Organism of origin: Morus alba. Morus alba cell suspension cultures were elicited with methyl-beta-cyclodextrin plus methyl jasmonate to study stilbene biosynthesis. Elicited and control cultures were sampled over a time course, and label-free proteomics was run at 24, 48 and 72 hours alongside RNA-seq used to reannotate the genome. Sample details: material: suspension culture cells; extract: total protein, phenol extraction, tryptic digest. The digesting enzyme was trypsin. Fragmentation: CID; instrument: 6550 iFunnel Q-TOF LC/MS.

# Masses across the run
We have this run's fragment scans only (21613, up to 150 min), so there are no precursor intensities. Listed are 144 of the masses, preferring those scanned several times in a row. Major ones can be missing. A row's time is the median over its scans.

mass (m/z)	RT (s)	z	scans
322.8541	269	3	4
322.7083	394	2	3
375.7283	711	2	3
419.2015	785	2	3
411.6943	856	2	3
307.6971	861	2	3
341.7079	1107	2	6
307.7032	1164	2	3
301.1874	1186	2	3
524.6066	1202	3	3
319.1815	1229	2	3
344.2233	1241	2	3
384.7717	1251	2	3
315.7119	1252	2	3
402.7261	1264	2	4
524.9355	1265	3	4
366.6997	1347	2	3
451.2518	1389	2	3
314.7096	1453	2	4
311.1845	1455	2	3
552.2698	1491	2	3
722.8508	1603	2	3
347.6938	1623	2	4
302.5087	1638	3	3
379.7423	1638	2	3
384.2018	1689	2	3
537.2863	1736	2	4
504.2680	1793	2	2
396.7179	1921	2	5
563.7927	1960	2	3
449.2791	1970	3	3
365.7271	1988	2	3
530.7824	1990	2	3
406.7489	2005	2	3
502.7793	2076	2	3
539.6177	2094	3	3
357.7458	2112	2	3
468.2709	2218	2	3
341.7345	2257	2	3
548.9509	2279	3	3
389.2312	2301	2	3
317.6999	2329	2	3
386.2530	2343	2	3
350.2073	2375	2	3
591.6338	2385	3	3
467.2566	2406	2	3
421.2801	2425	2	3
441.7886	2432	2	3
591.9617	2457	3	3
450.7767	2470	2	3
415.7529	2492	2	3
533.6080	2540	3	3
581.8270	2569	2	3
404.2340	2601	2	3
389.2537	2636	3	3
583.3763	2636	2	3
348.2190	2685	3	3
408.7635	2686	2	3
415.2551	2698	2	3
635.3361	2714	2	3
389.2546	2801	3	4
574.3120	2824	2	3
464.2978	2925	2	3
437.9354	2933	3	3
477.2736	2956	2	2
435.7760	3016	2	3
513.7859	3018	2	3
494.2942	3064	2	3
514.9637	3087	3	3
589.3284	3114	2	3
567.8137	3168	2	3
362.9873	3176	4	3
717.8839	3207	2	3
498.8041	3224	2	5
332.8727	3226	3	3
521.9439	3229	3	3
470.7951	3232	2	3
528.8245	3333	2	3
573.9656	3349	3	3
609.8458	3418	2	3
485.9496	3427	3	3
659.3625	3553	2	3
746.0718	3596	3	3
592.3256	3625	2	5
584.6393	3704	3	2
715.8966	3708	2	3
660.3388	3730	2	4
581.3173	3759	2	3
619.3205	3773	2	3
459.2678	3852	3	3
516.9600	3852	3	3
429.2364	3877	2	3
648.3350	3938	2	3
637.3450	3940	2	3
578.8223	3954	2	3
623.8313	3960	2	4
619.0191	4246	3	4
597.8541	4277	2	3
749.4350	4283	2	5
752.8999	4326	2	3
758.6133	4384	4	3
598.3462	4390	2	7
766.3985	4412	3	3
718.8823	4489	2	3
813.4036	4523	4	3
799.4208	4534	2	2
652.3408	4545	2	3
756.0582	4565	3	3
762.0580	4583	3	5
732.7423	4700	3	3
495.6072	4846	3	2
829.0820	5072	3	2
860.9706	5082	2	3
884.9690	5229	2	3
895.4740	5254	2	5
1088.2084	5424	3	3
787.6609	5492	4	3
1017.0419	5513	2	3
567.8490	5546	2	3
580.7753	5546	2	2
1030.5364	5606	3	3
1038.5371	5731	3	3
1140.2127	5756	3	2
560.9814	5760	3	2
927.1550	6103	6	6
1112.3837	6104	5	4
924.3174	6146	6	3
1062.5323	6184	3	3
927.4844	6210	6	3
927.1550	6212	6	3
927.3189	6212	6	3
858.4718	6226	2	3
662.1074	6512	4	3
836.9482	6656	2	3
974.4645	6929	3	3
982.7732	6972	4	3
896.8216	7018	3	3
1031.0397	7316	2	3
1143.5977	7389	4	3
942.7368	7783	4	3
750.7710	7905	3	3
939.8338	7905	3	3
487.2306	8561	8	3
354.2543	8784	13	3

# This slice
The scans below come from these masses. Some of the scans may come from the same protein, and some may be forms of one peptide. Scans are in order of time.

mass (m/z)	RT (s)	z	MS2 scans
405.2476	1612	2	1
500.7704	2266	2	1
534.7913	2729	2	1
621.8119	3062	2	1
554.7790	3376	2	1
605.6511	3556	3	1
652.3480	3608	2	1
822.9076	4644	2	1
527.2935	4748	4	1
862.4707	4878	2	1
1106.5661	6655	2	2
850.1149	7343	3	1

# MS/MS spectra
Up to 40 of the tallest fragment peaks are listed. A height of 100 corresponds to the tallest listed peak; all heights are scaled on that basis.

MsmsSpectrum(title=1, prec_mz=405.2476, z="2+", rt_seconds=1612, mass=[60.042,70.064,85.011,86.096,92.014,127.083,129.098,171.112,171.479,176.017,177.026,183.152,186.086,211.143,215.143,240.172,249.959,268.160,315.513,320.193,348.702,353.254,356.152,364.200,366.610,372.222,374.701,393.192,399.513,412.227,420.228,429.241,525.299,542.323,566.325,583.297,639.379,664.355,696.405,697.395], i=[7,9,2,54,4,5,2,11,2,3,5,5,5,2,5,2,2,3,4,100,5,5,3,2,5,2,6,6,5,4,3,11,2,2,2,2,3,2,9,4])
Top hit: LGPIGQPK (very strong)
Protein: Aspartic proteinase nepenthesin-1 (L484_023982, W9R8P6, Morus notabilis)
Peak assignments:
imm. P 70.064
imm. L/I 86.096
b2 171.112
int GQ 186.086
int PI 211.143
a3 240.172
b3 268.160
y6++ 320.193
y7++ 348.702
y3 372.222
y4 429.241
y5-NH3 525.299
y5 542.323
b6 566.325
y6 639.379
y7 696.405

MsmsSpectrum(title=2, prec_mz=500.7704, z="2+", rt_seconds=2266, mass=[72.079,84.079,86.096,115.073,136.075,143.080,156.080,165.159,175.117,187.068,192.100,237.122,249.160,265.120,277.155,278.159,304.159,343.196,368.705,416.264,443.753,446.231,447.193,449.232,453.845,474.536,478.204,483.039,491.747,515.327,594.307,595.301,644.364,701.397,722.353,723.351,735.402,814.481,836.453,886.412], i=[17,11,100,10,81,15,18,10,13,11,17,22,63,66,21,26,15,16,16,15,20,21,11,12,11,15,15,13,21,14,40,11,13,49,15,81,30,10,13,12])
Top hit: DALGEVAVAR (strong)
Protein: Purple acid phosphatase (L484_000649, W9SPY4, Morus notabilis)
Peak assignments:
imm. V 72.079
imm. L/I 86.096
y1 175.117
b2 187.068
y4 416.264
y5 515.327
y6 644.364
y7 701.397
y8 814.481

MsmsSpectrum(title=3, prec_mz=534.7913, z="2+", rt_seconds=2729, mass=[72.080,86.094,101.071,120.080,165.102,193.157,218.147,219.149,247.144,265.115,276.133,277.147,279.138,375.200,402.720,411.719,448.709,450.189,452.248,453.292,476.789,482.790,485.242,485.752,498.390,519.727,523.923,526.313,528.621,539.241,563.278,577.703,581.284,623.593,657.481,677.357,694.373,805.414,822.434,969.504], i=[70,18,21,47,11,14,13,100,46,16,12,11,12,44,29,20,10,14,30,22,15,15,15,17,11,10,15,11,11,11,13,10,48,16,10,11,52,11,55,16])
Top hit: VFQIEYAAK (very strong)
Protein: Proteasome subunit alpha type (L484_013680, W9QQK4, Morus notabilis)
Peak assignments:
imm. V 72.080
imm. L/I 86.094
imm. Q 101.071
imm. F 120.080
y2 218.147
a2 219.149
b2 247.144
int FQ 276.133
b3 375.200
y7-H2O++ 402.720
y7++ 411.719
y4 452.248
y5-H2O 563.278
y5 581.284
y6-NH3 677.357
y6 694.373
y7-NH3 805.414
y7 822.434
y8 969.504

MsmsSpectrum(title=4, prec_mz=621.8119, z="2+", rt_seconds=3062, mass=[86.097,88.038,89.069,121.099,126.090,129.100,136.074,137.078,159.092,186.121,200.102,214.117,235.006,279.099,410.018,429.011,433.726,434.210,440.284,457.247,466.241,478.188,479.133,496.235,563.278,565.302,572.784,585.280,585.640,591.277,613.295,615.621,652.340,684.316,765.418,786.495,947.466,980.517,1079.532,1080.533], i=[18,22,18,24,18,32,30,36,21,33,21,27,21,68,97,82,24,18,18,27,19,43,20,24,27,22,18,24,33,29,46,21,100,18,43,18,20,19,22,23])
Top hit: YDAQISVFGSR (very strong)
Protein: E1 ubiquitin-activating enzyme (L484_011695, W9QQR2, Morus notabilis)
Peak assignments:
imm. L/I 86.097
imm. D 88.038
imm. Y 136.074
b2 279.099
y4 466.241
b4 478.188
a5 563.278
y5 565.302
b5 591.277
parent-NH3++ 613.295
y6 652.340
y7 765.418
y10 1079.532
y10 13C 1080.533

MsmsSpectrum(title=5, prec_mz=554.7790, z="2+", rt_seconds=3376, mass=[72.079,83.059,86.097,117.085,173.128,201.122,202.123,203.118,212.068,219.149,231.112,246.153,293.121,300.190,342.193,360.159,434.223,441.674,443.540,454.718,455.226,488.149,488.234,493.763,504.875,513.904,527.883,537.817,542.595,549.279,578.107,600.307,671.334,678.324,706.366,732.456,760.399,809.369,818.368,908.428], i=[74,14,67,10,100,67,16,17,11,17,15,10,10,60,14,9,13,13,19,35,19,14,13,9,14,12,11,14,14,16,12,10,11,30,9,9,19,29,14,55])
Top hit: SIVMECLSAR (very strong)
Protein: Uncharacterized protein (L484_001701, W9R7K2, Morus notabilis)
Peak assignments:
imm. V 72.079
imm. L/I 86.097
a2 173.128
b2 201.122
b2 13C 202.123
y2 246.153
b3 300.190
int VME 360.159
y8++ 454.718
y5 549.279
y6 678.324
y7 809.369
y8 908.428

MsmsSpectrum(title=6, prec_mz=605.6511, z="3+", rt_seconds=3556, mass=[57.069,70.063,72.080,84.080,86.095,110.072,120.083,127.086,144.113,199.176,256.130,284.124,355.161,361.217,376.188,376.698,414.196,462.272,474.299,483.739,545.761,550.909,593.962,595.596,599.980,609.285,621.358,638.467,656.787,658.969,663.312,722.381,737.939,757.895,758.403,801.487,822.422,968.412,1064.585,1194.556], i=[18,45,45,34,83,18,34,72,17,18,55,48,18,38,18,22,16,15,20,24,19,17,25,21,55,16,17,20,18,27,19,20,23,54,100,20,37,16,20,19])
Top hit: K(+43.01)EAIEHLGADSFLVSR (very weak) or (+43.01)-KEAIEHLGADSFLVSR (very weak)
Same sequence; the site is what is uncertain.
Protein: mannitol dehydrogenase (L484_002334, W9R066, Morus notabilis), if the peptide is right
Peak assignments for the first candidate:
imm. V 72.080
imm. L/I 86.095
imm. H 110.072
imm. F 120.083
a1 144.113
b2-NH3 284.124
b3-NH3 355.161
y3 361.217
b6++ 376.188
y4 474.299
b10-NH3++ 545.761
parent-NH3+++ 599.980
y5 621.358
y13++ 722.381
y14++ 757.895
y15++ 822.422
y10 1064.585
b11 1194.556

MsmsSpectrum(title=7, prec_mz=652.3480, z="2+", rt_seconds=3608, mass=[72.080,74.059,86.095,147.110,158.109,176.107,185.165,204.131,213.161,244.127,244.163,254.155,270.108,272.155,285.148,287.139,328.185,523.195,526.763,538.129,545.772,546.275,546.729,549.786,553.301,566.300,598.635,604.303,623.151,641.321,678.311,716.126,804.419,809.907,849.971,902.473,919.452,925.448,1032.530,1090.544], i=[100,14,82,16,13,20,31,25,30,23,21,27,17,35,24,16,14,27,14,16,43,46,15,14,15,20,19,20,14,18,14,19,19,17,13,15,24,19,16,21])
Top hit: none found

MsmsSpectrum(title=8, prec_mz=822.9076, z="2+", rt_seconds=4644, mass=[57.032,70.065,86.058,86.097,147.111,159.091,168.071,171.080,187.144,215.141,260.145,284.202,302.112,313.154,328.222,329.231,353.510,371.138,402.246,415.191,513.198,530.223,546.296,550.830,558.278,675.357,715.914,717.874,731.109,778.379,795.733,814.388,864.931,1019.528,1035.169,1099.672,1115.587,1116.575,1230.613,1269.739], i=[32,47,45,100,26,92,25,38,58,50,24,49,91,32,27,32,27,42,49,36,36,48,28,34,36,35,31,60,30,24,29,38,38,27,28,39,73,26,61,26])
Top hit: WDIDPSGEIMVLNR (strong)
Protein: Uncharacterized protein (L484_001701, W9R7K2, Morus notabilis)
Peak assignments:
imm. P 70.065
imm. L/I 86.097
imm. W 159.091
b2 302.112
y3 402.246
b3 415.191
b4 530.223
parent-NH3++ 814.388
y10 1115.587
y11 1230.613

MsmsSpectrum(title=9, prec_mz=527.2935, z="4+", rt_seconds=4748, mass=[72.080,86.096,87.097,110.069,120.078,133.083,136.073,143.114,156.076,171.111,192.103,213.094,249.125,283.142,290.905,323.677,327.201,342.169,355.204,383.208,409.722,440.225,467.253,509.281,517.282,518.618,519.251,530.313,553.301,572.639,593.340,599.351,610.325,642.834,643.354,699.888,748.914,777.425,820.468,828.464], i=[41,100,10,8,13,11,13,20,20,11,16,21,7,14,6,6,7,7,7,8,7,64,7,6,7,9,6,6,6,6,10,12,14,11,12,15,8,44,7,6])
Top hit: YFGLDKPGLHVGIVGLGGLGH (strong)
Protein: mannitol dehydrogenase (L484_002334, W9R066, Morus notabilis)
Peak assignments:
imm. V 72.080
imm. L/I 86.096
imm. H 110.069
imm. F 120.078
imm. Y 136.073
y1 156.076
int GL 171.111
y4++ 192.103
a2 283.142
int GIVG 327.201
y8++ 355.204
y4 383.208
y5 440.225
b15+++ 518.618
y6 553.301
y19+++ 599.351
y7 610.325
b12++ 642.834
b14++ 748.914
b15++ 777.425

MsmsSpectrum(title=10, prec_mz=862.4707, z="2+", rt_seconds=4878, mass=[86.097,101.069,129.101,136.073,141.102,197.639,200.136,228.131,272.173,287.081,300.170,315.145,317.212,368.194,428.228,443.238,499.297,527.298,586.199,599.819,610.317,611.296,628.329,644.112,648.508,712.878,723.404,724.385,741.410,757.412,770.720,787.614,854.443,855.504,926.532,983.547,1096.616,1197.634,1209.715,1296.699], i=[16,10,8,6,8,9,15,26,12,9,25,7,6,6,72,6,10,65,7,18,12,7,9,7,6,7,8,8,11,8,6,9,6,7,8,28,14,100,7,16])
Top hit: LWQVPETLPDEVLGK (strong)
Protein: NAD(P)H dehydrogenase (quinone) (L484_002936, W9SHP8, Morus notabilis)
Peak assignments:
imm. L/I 86.097
imm. Q 101.069
y1-H2O 129.101
a2 272.173
b2 300.170
int WQ 315.145
b3 428.228
b4 527.298
y13++ 712.878
y7 757.412
b7 854.443
y11 1197.634
y12 1296.699

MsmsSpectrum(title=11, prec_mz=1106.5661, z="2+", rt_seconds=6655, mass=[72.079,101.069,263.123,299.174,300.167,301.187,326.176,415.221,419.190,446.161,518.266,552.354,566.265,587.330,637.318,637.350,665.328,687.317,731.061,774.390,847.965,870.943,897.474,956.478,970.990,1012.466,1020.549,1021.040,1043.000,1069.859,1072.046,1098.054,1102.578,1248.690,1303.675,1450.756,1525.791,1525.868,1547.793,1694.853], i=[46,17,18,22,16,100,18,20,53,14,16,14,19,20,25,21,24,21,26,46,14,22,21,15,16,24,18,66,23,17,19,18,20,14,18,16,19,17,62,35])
Top hit: AIEFGPFAPISVSKVEDAANK and a sodium ion in place of a proton (+21.982 Da), position not fixed by the fragments (weak)
Protein: E2F transcription factor-like E2FF (L484_010509, W9QXB8, Morus notabilis), if the peptide is right
Peak assignments:
imm. V 72.079
b5 518.266
parent-NH3++ 1098.054
y14 1450.756
b15-H2O 1525.868
b16 1694.853

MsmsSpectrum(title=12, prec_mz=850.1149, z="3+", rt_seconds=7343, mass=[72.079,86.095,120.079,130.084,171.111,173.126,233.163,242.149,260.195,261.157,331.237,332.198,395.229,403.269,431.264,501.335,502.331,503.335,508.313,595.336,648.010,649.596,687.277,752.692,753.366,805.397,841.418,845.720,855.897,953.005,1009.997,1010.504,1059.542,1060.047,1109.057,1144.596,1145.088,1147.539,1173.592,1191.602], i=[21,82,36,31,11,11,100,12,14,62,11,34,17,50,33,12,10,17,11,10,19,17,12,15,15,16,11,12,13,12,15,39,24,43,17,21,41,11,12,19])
Top hit: LFAVVDDIFCLFNGHIENVAALK (strong)
Protein: DUF3700 domain-containing protein (L484_013333, W9S8D5, Morus notabilis)
Peak assignments:
imm. V 72.079
imm. L/I 86.095
imm. F 120.079
y1-NH3 130.084
int AV 171.111
a2 233.163
int VAA 242.149
y2 260.195
b2 261.157
y3 331.237
b3 332.198
a4 403.269
b4 431.264
y5 501.335
y18++ 1009.997
y19++ 1059.542
y19++ 13C 1060.047
y20++ 1109.057
y21++ 1144.596
b21++ 1145.088

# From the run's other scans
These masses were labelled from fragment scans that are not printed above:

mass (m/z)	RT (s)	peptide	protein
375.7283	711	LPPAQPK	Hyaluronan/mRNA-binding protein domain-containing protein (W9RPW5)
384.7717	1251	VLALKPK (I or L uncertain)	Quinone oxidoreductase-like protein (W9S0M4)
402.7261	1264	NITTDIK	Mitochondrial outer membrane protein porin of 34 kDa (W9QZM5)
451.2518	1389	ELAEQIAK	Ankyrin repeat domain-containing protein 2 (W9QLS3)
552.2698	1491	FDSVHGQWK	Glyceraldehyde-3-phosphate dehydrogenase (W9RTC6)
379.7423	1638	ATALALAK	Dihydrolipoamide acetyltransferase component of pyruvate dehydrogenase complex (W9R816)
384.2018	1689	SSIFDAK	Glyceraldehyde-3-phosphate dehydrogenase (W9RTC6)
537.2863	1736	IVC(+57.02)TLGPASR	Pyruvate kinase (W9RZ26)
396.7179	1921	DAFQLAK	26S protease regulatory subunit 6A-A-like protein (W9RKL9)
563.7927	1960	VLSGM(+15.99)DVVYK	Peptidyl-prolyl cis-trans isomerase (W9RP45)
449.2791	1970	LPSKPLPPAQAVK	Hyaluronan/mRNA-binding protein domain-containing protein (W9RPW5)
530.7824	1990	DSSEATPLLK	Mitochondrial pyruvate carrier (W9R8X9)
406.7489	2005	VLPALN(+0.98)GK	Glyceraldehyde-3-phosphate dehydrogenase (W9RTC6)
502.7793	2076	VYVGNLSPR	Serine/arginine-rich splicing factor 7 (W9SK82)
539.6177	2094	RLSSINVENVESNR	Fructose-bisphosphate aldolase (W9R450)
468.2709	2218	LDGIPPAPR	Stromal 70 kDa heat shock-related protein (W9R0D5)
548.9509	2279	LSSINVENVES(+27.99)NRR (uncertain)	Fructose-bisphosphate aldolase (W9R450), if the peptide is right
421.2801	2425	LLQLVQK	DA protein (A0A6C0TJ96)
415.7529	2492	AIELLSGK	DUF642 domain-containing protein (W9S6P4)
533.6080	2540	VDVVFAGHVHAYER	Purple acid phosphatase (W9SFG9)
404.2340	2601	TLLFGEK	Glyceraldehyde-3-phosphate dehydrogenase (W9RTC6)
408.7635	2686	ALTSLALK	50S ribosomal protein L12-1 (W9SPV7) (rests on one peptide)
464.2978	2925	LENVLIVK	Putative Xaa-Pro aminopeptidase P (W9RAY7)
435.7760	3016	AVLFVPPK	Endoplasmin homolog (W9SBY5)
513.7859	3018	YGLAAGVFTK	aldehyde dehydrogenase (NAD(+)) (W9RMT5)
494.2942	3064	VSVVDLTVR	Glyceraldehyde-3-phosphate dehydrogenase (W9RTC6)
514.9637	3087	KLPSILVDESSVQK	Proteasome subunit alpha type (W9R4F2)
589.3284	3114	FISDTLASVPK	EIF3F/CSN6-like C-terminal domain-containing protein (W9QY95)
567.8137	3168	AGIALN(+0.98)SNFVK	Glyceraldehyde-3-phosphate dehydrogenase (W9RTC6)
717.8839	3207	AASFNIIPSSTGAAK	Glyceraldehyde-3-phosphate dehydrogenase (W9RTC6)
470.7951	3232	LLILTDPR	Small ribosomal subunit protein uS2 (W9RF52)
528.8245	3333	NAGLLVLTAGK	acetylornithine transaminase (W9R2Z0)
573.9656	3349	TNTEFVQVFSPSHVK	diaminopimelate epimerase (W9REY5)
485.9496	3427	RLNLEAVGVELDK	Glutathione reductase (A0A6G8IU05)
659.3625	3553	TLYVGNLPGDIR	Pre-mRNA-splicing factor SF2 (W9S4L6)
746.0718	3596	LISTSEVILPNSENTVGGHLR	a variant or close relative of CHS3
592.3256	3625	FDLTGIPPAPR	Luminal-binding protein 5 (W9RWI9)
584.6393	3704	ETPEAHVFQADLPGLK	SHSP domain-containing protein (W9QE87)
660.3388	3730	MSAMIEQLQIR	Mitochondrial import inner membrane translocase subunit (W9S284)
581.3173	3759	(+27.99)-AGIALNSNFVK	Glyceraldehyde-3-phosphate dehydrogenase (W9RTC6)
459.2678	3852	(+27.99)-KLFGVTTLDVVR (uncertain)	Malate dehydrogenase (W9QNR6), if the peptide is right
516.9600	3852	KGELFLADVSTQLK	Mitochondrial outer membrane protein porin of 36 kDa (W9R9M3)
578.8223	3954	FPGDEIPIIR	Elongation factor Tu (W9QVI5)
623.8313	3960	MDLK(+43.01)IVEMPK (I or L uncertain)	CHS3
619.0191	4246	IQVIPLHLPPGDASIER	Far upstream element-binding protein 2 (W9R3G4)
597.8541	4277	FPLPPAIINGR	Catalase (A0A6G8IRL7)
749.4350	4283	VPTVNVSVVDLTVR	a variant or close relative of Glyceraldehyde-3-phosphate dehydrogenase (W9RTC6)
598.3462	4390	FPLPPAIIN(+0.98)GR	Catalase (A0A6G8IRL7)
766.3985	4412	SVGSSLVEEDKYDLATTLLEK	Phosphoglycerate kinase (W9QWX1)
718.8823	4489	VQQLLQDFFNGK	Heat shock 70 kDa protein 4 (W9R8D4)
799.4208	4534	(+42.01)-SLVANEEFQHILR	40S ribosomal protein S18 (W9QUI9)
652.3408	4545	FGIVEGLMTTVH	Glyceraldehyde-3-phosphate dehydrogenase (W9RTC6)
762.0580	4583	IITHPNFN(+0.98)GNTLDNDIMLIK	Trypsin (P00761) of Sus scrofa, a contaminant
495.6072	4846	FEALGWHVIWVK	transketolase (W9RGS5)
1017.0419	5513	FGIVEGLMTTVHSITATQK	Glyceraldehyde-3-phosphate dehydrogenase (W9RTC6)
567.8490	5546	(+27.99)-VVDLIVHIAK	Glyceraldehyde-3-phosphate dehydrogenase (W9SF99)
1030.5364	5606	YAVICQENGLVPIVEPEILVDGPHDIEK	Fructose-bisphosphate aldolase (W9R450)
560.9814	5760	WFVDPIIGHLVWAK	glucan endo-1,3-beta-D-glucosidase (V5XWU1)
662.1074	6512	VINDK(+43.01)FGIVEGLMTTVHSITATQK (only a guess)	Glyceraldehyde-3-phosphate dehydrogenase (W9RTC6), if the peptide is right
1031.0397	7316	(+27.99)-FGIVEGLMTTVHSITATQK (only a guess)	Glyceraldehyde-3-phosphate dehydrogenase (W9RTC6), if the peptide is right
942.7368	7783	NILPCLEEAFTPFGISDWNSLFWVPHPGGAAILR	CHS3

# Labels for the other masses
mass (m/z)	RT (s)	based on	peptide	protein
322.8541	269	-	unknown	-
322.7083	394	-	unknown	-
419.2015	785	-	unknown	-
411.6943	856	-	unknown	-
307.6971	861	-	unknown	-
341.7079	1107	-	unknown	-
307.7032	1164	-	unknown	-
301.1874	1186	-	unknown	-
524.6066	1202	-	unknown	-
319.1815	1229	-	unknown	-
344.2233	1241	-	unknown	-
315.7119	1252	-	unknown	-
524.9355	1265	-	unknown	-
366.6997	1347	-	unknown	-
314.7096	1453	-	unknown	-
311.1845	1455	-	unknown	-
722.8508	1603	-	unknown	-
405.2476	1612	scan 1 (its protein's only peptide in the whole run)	LGPIGQPK	Aspartic proteinase nepenthesin-1 (W9R8P6) (rests on one peptide)
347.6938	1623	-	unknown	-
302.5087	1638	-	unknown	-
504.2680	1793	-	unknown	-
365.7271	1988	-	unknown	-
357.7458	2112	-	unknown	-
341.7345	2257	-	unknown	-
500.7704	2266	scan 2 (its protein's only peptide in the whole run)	DALGEVAVAR	Purple acid phosphatase (W9SPY4) (rests on one peptide)
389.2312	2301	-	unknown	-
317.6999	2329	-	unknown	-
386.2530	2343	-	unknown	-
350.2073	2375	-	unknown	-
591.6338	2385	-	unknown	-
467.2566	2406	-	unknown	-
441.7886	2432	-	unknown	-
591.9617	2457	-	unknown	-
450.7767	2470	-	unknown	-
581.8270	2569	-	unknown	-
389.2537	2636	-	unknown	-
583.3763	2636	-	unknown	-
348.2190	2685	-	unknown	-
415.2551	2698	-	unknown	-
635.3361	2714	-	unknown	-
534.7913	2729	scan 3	VFQIEYAAK	Proteasome subunit alpha type (W9QQK4)
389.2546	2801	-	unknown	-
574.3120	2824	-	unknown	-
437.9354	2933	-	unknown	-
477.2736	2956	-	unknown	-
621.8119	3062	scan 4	YDAQISVFGSR	E1 ubiquitin-activating enzyme (W9QQR2)
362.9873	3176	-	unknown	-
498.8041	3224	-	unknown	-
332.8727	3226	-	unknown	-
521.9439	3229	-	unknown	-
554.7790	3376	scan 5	SIVMECLSAR	Uncharacterized protein (W9R7K2)
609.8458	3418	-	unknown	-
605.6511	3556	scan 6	K(+43.01)EAIEHLGADSFLVSR (only a guess)	mannitol dehydrogenase (W9R066), if the peptide is right
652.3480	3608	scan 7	unknown	-
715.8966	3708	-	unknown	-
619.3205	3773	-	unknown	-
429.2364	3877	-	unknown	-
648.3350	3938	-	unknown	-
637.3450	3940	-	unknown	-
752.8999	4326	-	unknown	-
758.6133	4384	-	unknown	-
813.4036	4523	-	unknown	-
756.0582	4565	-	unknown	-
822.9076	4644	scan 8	WDIDPSGEIMVLNR	Uncharacterized protein (W9R7K2)
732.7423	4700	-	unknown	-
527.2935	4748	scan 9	YFGLDKPGLHVGIVGLGGLGH	mannitol dehydrogenase (W9R066)
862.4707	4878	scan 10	LWQVPETLPDEVLGK	NAD(P)H dehydrogenase (quinone) (W9SHP8)
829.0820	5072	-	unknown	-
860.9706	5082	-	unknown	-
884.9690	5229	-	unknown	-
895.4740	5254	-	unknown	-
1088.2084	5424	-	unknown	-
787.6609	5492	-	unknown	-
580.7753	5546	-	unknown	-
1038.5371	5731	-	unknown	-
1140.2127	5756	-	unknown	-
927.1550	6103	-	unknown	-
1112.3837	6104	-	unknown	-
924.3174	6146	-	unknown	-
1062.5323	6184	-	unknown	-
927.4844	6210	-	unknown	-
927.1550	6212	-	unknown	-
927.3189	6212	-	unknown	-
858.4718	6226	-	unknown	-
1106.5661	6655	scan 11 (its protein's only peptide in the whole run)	AIEFGPFAPISVSKVEDAANK plus a sodium ion in place of a proton (+21.982 Da), site not determined (only a guess)	E2F transcription factor-like E2FF (W9QXB8), if the peptide is right (rests on one peptide)
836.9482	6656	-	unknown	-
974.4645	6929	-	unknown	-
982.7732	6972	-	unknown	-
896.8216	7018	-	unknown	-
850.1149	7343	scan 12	LFAVVDDIFCLFNGHIENVAALK	DUF3700 domain-containing protein (W9S8D5)
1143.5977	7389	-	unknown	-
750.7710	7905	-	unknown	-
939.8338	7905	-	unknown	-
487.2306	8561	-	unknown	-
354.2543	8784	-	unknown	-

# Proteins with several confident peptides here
- Scans 5 and 8: 2 peptides of Uncharacterized protein (L484_001701, W9R7K2, Morus notabilis). These scans cover residues 261-284 of its 385 residues.